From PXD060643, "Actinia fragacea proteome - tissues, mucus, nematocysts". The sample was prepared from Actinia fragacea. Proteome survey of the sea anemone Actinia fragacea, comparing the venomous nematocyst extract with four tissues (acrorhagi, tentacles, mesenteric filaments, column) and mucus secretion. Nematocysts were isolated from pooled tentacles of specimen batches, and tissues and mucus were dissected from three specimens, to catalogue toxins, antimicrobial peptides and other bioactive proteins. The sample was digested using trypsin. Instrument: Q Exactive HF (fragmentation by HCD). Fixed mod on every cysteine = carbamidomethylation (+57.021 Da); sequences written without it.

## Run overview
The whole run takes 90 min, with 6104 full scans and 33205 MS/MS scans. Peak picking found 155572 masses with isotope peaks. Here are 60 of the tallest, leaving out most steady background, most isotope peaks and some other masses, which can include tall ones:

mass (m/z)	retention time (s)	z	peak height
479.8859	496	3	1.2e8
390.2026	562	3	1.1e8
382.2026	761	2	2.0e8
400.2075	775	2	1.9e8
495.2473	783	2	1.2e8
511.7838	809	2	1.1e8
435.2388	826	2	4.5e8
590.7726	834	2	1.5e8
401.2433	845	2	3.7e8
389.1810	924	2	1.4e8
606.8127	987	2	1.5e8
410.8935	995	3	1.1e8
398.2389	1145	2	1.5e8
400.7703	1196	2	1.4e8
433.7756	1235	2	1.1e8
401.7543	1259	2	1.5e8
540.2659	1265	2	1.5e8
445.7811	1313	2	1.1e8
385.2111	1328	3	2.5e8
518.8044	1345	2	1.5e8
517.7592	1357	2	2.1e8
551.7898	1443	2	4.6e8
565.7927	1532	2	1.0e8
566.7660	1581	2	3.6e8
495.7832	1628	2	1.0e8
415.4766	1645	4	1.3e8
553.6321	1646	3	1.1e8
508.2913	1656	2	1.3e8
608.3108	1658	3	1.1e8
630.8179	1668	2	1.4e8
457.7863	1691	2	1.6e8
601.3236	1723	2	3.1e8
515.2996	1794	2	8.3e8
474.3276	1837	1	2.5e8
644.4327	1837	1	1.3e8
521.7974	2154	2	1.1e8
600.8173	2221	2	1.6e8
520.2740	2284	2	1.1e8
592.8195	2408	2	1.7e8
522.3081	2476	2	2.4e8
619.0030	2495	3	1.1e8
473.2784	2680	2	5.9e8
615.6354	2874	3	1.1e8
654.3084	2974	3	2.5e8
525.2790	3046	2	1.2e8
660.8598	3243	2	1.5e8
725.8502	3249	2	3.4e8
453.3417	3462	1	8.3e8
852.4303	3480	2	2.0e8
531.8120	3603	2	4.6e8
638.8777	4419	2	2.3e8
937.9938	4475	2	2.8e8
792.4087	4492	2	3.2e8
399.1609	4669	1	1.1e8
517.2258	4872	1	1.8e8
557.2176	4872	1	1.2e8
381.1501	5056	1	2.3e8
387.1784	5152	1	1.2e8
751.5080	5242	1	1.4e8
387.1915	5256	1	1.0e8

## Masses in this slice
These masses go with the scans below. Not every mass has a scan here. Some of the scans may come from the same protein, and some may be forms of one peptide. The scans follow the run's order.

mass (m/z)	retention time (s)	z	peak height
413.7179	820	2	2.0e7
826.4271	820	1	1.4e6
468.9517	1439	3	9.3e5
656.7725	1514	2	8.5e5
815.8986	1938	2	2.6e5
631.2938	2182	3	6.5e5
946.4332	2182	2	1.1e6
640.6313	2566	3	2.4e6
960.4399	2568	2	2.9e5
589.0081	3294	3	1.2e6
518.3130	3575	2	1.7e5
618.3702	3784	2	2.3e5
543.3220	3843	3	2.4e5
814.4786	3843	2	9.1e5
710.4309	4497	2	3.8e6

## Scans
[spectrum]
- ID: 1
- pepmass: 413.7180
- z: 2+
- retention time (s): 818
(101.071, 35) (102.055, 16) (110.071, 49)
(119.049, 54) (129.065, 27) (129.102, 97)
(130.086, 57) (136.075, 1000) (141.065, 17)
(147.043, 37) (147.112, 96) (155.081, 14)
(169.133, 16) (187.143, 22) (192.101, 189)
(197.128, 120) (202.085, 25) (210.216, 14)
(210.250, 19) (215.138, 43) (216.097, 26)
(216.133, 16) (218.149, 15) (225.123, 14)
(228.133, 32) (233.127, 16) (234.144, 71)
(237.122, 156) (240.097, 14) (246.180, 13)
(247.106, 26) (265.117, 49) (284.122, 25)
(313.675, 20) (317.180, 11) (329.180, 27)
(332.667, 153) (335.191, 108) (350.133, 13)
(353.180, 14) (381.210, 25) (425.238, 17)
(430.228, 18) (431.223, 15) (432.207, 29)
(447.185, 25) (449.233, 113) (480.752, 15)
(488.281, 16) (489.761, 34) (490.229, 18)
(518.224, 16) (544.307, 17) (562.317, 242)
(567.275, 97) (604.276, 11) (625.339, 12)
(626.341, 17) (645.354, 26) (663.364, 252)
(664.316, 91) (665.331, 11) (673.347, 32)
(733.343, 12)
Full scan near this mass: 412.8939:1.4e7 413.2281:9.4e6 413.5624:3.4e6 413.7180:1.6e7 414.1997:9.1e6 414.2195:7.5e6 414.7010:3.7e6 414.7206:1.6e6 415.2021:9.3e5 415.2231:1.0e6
Leading candidate: YTLNTSK
Chance of being right: 99%
Peak assignments: y1-H2O (129.102), y1-NH3 (130.086), imm(Y) (136.075), y1 (147.112), int. TL-CO (187.143), int. TL-H2O (197.128), int. TL (215.138), int. NT (216.097), y2-H2O (216.133), y4^2+ (225.123), int. LN (228.133), y2 (234.144), a2 (237.122), b2-H2O (247.106), b2 (265.117), y3-H2O (317.180), int. TLN (329.180), y3 (335.191), int. TLNT (430.228), y4-H2O (431.223), y4-NH3 (432.207), y4 (449.233), y5-H2O (544.307), y5 (562.317), y6-H2O (645.354), y6 (663.364)

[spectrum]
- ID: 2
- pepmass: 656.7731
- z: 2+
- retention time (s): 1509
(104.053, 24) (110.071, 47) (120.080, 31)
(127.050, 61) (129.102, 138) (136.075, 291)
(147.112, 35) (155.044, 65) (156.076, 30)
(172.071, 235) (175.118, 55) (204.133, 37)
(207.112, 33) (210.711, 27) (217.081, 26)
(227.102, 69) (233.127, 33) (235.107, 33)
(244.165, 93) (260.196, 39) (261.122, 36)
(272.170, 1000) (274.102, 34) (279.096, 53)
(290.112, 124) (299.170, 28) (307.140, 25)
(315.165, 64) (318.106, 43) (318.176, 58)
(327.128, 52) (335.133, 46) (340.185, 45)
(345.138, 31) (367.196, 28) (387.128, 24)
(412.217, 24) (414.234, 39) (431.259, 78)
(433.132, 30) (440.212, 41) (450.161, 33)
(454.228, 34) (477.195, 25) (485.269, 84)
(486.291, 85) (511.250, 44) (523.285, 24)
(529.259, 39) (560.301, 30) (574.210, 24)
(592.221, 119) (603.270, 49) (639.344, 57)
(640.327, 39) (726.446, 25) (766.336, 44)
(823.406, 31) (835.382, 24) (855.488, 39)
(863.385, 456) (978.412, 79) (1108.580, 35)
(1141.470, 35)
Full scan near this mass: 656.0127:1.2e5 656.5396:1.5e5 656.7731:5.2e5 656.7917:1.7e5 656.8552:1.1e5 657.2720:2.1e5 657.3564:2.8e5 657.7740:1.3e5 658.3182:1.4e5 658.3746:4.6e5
Leading candidate: GNYDPYTDDPR
Chance of being right: 99%
Peak assignments: imm(Y) (136.075), b2-NH3 (155.044), b2 (172.071), y1 (175.118), int. TD (217.081), int. PY-CO (233.127), int. PY (261.122), y2 (272.170), int. YD (279.096), a3 (307.140), b3-NH3 (318.106), b3 (335.133), b4-NH3 (433.132), b4 (450.161), int. DPYT (477.195), int. PYTDD (592.221), y5 (603.270), y6 (766.336), y7 (863.385), y8 (978.412), y9 (1141.470)

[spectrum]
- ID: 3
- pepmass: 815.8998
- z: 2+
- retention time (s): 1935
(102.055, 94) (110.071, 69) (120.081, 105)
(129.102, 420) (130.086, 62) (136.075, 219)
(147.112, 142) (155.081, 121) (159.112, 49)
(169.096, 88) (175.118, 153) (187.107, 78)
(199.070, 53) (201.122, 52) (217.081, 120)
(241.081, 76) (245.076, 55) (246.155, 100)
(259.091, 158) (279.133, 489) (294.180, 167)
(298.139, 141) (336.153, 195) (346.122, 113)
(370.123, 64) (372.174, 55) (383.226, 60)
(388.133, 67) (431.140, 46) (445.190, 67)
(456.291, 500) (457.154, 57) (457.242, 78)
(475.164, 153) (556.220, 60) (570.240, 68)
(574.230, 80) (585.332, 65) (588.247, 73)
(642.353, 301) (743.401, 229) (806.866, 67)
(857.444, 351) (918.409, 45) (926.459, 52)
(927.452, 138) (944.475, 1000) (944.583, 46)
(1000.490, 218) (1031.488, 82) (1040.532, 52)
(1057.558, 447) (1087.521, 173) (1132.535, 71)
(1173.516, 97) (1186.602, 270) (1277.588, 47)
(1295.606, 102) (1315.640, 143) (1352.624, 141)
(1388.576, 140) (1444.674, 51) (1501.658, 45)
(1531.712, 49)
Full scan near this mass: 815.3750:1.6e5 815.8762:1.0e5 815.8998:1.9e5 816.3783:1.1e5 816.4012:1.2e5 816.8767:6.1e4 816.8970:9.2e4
Leading candidate: VSEEELSNTGEPIAR
Chance of being right: 99%
Peak assignments: imm(E) (102.055), a2 (159.112), b2-H2O (169.096), y1 (175.118), b2 (187.107), int. SE-H2O (199.070), int. LS (201.122), int. SE (217.081), int. EE-H2O (241.081), y2 (246.155), int. EE (259.091), b3-H2O (298.139), int. SEE (346.122), int. EEE-H2O (370.123), int. EEL (372.174), int. EEE (388.133), b4 (445.190), y4 (456.291), int. SEEE (475.164), b5-H2O (556.220), b5 (574.230), y5 (585.332), y6 (642.353), y7 (743.401), y8 (857.444), y9-H2O (926.459), y9-NH3 (927.452), y9 (944.475), y10-NH3 (1040.532), y10 (1057.558), y11 (1186.602), y12 (1315.640), y13 (1444.674), y14 (1531.712)

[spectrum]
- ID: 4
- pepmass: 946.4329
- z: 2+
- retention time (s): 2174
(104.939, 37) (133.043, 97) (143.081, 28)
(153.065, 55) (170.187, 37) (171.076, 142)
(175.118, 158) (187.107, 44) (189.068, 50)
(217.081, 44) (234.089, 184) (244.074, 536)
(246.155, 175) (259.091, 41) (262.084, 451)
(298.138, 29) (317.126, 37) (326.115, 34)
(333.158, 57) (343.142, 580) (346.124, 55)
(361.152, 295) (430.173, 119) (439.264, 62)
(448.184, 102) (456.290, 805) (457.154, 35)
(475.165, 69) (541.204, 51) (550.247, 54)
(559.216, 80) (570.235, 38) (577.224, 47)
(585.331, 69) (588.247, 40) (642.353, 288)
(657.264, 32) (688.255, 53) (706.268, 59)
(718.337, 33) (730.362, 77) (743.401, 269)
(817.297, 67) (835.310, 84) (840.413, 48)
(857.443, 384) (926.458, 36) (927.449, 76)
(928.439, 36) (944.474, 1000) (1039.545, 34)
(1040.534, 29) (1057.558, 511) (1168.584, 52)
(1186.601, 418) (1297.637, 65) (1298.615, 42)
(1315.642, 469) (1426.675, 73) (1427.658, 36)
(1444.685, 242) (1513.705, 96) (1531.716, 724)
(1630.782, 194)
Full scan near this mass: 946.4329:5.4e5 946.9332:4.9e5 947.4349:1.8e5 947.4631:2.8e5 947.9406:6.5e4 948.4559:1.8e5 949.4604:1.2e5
Relative to scan 3, this peptide measures about 261.07 Da heavier. Shared peaks include scan 3's y7, y8, y9, y10, y11, y12, y13 and y14. Shifted by that mass: that scan's b2 to 448.184 (b4 here), b4 to 706.268 (b6 here), b5 to 835.310 (b7 here).
Leading candidate: CTVSEEELSNTGEPIAR
Chance of being right: 99%
Peak assignments: a1 (133.043), y1 (175.118), int. VS (187.107), int. SE (217.081), a2 (234.089), b2-H2O (244.074), y2 (246.155), int. EE (259.091), b2 (262.084), a3 (333.158), b3-H2O (343.142), int. SEE (346.124), b3 (361.152), b4-H2O (430.173), y4-NH3 (439.264), b4 (448.184), y4 (456.290), int. SEEE (475.165), b5-H2O (559.216), b5 (577.224), y5 (585.331), y6 (642.353), b6-H2O (688.255), b6 (706.268), y7 (743.401), b7-H2O (817.297), b7 (835.310), y8-NH3 (840.413), y8 (857.443), y9-H2O (926.458), y9-NH3 (927.449), y9 (944.474), y10-H2O (1039.545), y10-NH3 (1040.534), y10 (1057.558), y11-H2O (1168.584), y11 (1186.601), y12-H2O (1297.637), y12-NH3 (1298.615), y12 (1315.642), y13-H2O (1426.675), y13-NH3 (1427.658), y13 (1444.685), y14-H2O (1513.705), y14 (1531.716), y15 (1630.782)

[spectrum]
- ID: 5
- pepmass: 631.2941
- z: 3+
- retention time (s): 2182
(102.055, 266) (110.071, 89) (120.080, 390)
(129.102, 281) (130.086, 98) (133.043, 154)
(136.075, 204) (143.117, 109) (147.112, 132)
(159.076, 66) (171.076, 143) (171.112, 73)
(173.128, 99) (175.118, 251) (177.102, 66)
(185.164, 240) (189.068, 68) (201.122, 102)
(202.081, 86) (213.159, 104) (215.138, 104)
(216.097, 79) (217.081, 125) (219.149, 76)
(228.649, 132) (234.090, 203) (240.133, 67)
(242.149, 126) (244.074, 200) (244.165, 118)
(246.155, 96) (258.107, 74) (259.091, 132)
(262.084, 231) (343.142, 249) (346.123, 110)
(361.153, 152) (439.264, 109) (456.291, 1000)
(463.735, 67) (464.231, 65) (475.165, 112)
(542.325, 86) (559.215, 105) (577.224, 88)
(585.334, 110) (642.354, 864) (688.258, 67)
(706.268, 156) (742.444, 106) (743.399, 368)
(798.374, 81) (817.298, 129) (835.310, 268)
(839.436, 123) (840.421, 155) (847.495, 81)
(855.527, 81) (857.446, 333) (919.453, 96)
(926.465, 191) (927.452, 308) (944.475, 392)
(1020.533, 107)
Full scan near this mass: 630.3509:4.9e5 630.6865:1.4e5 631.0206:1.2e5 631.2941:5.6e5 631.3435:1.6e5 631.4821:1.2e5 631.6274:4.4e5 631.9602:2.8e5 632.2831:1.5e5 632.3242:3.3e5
Same neutral mass as scan 4, in a different charge state and at about the same time. The peaks in common include that scan's y1, y2, y4, y5, y6, y7, y8 and y9.
Leading candidate: CTVSEEELSNTGEPIAR
Chance of being right: 99%
Peak assignments: imm(E) (102.055), a1 (133.043), int. TG (159.076), int. TV-CO (173.128), y1 (175.118), int. TV (201.122), int. SN (202.081), int. NT (216.097), int. SE (217.081), y4^2+ (228.649), a2 (234.090), b2-H2O (244.074), y2 (246.155), int. EE (259.091), b2 (262.084), b3-H2O (343.142), int. SEE (346.123), b3 (361.153), y4-NH3 (439.264), y4 (456.291), y9-H2O^2+ (463.735), y9-NH3^2+ (464.231), int. SEEE (475.165), b5-H2O (559.215), b5 (577.224), y5 (585.334), y6 (642.354), b6-H2O (688.258), b6 (706.268), y7 (743.399), b7-H2O (817.298), b7 (835.310), y8-H2O (839.436), y8-NH3 (840.421), y8 (857.446), y9-H2O (926.465), y9-NH3 (927.452), y9 (944.475)

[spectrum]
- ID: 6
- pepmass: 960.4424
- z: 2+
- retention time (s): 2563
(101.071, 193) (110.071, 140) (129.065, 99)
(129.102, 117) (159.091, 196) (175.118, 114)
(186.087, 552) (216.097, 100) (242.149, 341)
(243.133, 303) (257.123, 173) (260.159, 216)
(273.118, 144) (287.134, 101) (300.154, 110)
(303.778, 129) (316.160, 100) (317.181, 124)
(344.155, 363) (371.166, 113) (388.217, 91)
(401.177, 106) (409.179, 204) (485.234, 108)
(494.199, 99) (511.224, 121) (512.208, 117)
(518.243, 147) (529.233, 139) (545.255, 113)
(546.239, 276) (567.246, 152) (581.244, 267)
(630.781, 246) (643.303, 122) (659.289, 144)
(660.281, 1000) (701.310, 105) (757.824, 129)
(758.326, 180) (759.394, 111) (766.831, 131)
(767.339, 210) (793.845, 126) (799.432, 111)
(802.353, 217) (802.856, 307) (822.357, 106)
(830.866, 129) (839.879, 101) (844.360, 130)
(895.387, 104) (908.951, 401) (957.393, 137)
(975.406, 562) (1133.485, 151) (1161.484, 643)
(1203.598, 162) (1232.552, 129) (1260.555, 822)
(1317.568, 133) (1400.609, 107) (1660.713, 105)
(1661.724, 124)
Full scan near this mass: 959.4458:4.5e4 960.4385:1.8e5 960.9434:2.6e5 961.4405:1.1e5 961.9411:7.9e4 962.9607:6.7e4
Leading candidate: DGVHHNPSMWVGTNAGQI
Chance of being right: 99%
Peak assignments: imm(Q) (101.071), imm(H) (110.071), int. AG (129.065), imm(W) (159.091), int. NA (186.087), int. TN (216.097), y2-H2O (242.149), y2-NH3 (243.133), int. AGQ (257.123), y2 (260.159), int. GTN (273.118), int. TNA (287.134), y3-NH3 (300.154), y3 (317.181), int. GTNA (344.155), int. NAGQ (371.166), y4 (388.217), b4 (409.179), y5-NH3 (485.234), a5 (518.243), b5 (546.239), b10^2+ (581.244), b11^2+ (630.781), y7-NH3 (643.303), b12^2+ (659.289), b6 (660.281), b13-NH3^2+ (701.310), b14-H2O^2+ (757.824), b14-NH3^2+ (758.326), y8 (759.394), b14^2+ (766.831), b14^2+ isotope (767.339), b15-NH3^2+ (793.845), b15^2+ (802.353), b15^2+ isotope (802.856), b16-NH3^2+ (822.357), b16^2+ (830.866), b8 (844.360), b9-H2O (957.393), b9 (975.406), a10 (1133.485), b10 (1161.484), a11 (1232.552), b11 (1260.555), b12 (1317.568), b13-H2O (1400.609), b16 (1660.713), b16 isotope (1661.724)

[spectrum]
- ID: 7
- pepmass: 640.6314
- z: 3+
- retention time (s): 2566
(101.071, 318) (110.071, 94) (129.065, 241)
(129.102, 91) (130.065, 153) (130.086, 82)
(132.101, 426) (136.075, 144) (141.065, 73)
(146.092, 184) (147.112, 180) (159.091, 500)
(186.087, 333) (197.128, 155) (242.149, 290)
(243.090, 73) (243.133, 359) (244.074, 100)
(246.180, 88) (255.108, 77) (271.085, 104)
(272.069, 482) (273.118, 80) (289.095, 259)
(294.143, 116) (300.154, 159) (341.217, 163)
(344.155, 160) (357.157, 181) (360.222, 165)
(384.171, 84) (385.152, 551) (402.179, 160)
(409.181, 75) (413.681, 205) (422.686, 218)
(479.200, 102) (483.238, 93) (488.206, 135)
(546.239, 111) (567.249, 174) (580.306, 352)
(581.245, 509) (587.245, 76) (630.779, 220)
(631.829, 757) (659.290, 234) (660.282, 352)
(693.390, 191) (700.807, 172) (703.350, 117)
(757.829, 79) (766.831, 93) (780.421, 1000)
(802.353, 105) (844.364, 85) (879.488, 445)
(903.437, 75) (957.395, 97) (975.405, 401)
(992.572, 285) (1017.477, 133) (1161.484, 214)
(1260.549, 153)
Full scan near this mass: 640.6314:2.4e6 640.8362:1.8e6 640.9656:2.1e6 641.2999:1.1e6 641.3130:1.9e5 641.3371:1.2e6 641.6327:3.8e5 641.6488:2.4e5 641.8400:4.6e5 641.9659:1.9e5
The same neutral mass as scan 6, at another charge and at about the same time. Shared peaks include scan 6's b9, b10, b10^2+, b11, b11^2+, b12^2+, b14^2+ and b15^2+.
Leading candidate: DGVHHNPSMWVGTNAGQI
Chance of being right: 99%
Peak assignments: imm(Q) (101.071), imm(H) (110.071), y1 (132.101), imm(W) (159.091), y2-H2O (242.149), y2-NH3 (243.133), int. GTN-H2O (255.108), int. GTN (273.118), y3-NH3 (300.154), int. GTNA (344.155), b4 (409.181), b8-H2O^2+ (413.681), b8^2+ (422.686), b9-H2O^2+ (479.200), b9^2+ (488.206), b5 (546.239), b10^2+ (581.245), b11^2+ (630.779), b12^2+ (659.290), b6 (660.282), b13-H2O^2+ (700.807), b14-H2O^2+ (757.829), b14^2+ (766.831), b15^2+ (802.353), b8 (844.364), b9-H2O (957.395), b9 (975.405), b10 (1161.484), b11 (1260.549)

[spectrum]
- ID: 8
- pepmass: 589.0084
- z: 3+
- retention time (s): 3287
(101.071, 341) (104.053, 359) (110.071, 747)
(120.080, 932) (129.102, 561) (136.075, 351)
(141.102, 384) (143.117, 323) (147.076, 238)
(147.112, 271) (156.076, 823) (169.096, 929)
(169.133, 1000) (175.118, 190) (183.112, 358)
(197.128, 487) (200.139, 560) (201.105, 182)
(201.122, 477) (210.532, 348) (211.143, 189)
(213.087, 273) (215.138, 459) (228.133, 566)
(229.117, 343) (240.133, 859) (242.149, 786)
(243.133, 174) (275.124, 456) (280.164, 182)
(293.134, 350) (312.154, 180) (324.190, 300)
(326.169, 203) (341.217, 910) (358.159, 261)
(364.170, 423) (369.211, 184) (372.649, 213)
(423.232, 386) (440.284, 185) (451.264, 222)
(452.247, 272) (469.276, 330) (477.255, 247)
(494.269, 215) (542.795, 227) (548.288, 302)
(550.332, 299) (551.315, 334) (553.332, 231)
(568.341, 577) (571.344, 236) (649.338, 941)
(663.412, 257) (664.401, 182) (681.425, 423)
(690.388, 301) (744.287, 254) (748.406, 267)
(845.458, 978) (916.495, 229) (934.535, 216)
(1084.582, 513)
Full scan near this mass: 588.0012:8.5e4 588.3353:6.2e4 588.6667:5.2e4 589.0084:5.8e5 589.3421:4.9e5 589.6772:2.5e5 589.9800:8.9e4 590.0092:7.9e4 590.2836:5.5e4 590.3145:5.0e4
Leading candidate: QVLQVIPAAPVTALAHH
Chance of being right: 99%
Peak assignments: a1 (101.071), imm(H) (110.071), int. PA-CO (141.102), y1 (156.076), int. PA (169.096), int. PV-CO (169.133), int. VT-H2O (183.112), int. PV (197.128), a2 (200.139), int. VT (201.122), int. IP (211.143), b2 (228.133), int. PAA (240.133), int. LQ (242.149), y2-H2O (275.124), y2 (293.134), b3-NH3 (324.190), b3 (341.217), y3 (364.170), int. APVT (369.211), y8^2+ (423.232), int. VLQV (440.284), b4-H2O (451.264), b4-NH3 (452.247), b4 (469.276), y4 (477.255), y10^2+ (494.269), y11^2+ (542.795), y5 (548.288), b5-H2O (550.332), b5-NH3 (551.315), int. PVTALA (553.332), b5 (568.341), y6 (649.338), b6-H2O (663.412), b6-NH3 (664.401), b6 (681.425), y7 (748.406), y8 (845.458), y9 (916.495), y11 (1084.582)

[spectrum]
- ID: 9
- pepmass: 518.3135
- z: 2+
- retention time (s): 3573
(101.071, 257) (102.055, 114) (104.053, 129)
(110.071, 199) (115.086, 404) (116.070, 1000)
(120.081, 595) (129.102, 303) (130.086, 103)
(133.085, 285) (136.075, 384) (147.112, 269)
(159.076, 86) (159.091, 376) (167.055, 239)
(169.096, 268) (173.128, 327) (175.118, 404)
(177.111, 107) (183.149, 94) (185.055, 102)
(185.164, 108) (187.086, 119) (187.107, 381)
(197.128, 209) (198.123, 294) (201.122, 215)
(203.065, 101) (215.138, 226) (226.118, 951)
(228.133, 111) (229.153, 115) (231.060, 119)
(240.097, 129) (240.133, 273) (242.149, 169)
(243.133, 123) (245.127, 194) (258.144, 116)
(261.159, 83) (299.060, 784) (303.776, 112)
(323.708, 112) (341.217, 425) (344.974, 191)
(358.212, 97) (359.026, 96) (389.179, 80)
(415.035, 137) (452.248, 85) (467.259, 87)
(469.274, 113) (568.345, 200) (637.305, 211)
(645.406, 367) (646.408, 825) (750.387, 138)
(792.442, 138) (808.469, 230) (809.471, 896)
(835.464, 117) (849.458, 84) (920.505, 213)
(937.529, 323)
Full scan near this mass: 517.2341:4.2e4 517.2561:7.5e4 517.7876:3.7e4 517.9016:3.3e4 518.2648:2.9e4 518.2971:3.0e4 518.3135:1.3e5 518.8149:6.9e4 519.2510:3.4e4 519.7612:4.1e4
Against scan 8, this peptide measures about 729.39 Da lighter. Shared peaks include that scan's b2, b3, b4 and b5. Moved by the same mass: that scan's y8 to 116.070 (y1 here), y9 to 187.107 (y2 here).
Leading candidate: QVLQVIPAAP
Chance of being right: 98%
Peak assignments: a1 (101.071), y1 (116.070), y2-H2O (169.096), y2 (187.107), b2 (228.133), y3-H2O (240.133), y3 (258.144), b3 (341.217), b4-NH3 (452.248), b4 (469.274), b5 (568.345)

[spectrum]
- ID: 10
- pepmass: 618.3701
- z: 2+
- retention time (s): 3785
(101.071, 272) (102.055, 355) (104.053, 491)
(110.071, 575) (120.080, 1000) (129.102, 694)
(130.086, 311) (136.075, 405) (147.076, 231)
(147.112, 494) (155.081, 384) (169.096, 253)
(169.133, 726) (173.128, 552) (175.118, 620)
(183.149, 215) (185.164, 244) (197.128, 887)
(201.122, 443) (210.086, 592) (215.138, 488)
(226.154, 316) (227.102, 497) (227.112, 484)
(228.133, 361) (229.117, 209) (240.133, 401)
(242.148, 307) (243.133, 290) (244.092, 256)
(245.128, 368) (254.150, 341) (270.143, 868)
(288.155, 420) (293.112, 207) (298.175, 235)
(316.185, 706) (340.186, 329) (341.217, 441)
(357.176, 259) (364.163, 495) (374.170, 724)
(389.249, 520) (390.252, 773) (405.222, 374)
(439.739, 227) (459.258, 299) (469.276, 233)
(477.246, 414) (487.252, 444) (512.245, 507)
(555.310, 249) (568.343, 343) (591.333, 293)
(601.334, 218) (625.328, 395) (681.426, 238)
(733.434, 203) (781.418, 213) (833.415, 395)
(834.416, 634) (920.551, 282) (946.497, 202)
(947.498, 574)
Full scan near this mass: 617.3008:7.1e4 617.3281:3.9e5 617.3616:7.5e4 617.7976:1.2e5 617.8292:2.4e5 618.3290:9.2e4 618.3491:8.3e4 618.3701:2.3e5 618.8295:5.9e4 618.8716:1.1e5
Compared with scan 9, this peptide measures about 200.11 Da heavier. Recurring here: that scan's b2, b3, b4 and b5. Moved by the same mass: scan 9's y1 to 316.185 (y3 here).
Leading candidate: QVLQVIPAAPVT
Chance of being right: 65%
Close rivals: VQLQVIPAAPVT (confidence 35%)
Peak assignments under the best match: a1 (101.071), y1-H2O (102.055), y2-H2O (201.122), b2 (228.133), y3-H2O (298.175), y3 (316.185), b3 (341.217), b4 (469.276), y6 (555.310), b5 (568.343), b6 (681.426), b9 (920.551)

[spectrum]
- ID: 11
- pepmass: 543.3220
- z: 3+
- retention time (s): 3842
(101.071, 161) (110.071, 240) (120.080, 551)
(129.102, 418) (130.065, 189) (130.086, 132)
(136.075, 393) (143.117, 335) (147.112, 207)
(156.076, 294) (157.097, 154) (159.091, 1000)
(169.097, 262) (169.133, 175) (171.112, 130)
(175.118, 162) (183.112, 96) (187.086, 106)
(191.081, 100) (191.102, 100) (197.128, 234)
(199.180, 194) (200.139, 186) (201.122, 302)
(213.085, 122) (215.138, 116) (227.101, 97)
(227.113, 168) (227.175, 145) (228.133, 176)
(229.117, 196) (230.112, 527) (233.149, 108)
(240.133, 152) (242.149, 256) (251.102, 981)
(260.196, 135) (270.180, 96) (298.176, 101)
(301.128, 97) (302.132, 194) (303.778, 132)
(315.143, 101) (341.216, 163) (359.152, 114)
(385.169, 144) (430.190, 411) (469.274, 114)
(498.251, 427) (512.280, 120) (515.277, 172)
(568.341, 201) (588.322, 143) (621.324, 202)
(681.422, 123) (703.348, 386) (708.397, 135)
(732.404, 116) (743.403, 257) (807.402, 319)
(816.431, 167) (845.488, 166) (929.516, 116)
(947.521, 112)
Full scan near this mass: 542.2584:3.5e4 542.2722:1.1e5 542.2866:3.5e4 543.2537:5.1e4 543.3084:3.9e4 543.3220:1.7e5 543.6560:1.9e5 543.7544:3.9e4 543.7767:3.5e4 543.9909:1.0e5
Compared with scan 8, this peptide measures about 137.06 Da lighter. Recurring here: scan 8's b2, b3, b4, b5, b6 and y1. Moved by the same mass: scan 8's y3 to 227.113 (y2 here), y6 to 512.280 (y5 here), y8 to 708.397 (y7 here), y11 to 947.521 (y10 here).
Leading candidate: QVLQVIPAAPVTALAH
Chance of being right: 95%
Peak assignments: a1 (101.071), imm(H) (110.071), y1 (156.076), a2 (200.139), y2 (227.113), b2 (228.133), b3 (341.216), b4 (469.274), y5 (512.280), b5 (568.341), b6 (681.422), y7 (708.397), y10-H2O (929.516), y10 (947.521)

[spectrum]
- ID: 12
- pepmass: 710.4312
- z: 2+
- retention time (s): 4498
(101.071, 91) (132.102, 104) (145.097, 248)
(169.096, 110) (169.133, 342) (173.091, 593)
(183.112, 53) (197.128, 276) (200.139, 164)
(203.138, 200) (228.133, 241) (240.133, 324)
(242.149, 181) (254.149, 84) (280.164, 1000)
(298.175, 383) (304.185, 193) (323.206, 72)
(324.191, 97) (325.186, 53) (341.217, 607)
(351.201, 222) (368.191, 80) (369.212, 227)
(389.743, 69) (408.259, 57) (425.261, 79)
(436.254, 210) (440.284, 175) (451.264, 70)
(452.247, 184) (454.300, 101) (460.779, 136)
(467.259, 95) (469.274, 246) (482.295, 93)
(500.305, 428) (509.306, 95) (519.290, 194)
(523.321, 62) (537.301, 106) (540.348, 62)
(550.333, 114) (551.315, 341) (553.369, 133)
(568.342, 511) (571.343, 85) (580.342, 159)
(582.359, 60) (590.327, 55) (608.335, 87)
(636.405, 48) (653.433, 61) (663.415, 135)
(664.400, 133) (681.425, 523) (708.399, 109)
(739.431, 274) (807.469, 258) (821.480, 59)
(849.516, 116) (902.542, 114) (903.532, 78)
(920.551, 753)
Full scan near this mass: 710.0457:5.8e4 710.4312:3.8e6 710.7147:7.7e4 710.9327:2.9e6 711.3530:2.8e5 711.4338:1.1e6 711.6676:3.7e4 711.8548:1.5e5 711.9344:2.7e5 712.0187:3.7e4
Relative to scan 11, the neutral mass is about 208.10 Da lighter. Shared peaks include that scan's b2, b3, b4, b5 and b6. Moved by the same mass: that scan's y5 to 304.185 (y3 here), y7 to 500.305 (y5 here), y10 to 739.431 (y8 here).
Leading candidate: QVLQVIPAAPVTAL
Chance of being right: 99%
Peak assignments: a1 (101.071), y1 (132.102), int. TA-CO (145.097), int. PA (169.096), int. PV-CO (169.133), int. TA (173.091), int. PV (197.128), a2 (200.139), y2 (203.138), b2 (228.133), int. PAA (240.133), int. LQ (242.149), int. PVT-H2O (280.164), int. PVT (298.175), y3 (304.185), b3-H2O (323.206), b3-NH3 (324.191), b3 (341.217), int. APVT (369.212), int. PAAPV (436.254), int. VLQV (440.284), b4-H2O (451.264), b4-NH3 (452.247), int. LQVI (454.300), b4 (469.274), y5-H2O (482.295), y5 (500.305), int. PAAPVT (537.301), a5 (540.348), b5-H2O (550.333), b5-NH3 (551.315), b5 (568.342), y6 (571.343), a6 (653.433), b6-H2O (663.415), b6-NH3 (664.400), b6 (681.425), y8 (739.431), b8 (849.516), b9-H2O (902.542), b9-NH3 (903.532), b9 (920.551)

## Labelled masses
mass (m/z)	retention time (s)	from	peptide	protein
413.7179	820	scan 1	YTLNTSK	Lethal(2) giant larvae protein homolog 1-like isoform X1 (A0A6P8I5D4)
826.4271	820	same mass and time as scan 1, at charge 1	YTLNTSK	Lethal(2) giant larvae protein homolog 1-like isoform X1 (A0A6P8I5D4)
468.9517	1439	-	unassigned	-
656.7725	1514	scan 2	GNYDPYTDDPR	Lethal(2) giant larvae protein homolog 1-like isoform X1 (A0A6P8I5D4)
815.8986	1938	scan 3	VSEEELSNTGEPIAR	Lethal(2) giant larvae protein homolog 1-like isoform X1 (A0A6P8I5D4)
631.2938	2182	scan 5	CTVSEEELSNTGEPIAR	Lethal(2) giant larvae protein homolog 1-like isoform X1 (A0A6P8I5D4)
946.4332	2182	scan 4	CTVSEEELSNTGEPIAR	Lethal(2) giant larvae protein homolog 1-like isoform X1 (A0A6P8I5D4)
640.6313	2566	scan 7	DGVHHNPSMWVGTNAGQI	Lethal(2) giant larvae protein homolog 1-like isoform X1 (A0A6P8I5D4)
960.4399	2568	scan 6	DGVHHNPSMWVGTNAGQI	Lethal(2) giant larvae protein homolog 1-like isoform X1 (A0A6P8I5D4)
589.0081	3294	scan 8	QVLQVIPAAPVTALAHH	Lethal(2) giant larvae protein homolog 1-like isoform X1 (A0A6P8I5D4)
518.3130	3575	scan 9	QVLQVIPAAP	Lethal(2) giant larvae protein homolog 1-like isoform X1 (A0A6P8I5D4)
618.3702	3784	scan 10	QVLQVIPAAPVT (uncertain)	Lethal(2) giant larvae protein homolog 1-like isoform X1 (A0A6P8I5D4), if the peptide is right
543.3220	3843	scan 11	QVLQVIPAAPVTALAH	Lethal(2) giant larvae protein homolog 1-like isoform X1 (A0A6P8I5D4)
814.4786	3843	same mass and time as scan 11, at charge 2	QVLQVIPAAPVTALAH	Lethal(2) giant larvae protein homolog 1-like isoform X1 (A0A6P8I5D4)
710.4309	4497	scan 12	QVLQVIPAAPVTAL	Lethal(2) giant larvae protein homolog 1-like isoform X1 (A0A6P8I5D4)

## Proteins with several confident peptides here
- Scans 1, 2, 3, 4, 5, 6, 7, 8, 9, 11 and 12: 9 peptides of Lethal(2) giant larvae protein homolog 1-like isoform X1 (LOC116296285, A0A6P8I5D4, Actinia tenebrosa). These scans cover residues 454-460, 488-498, 575-591, 620-636 and 713-730 of its 1192 residues. Scan 10 may belong here too.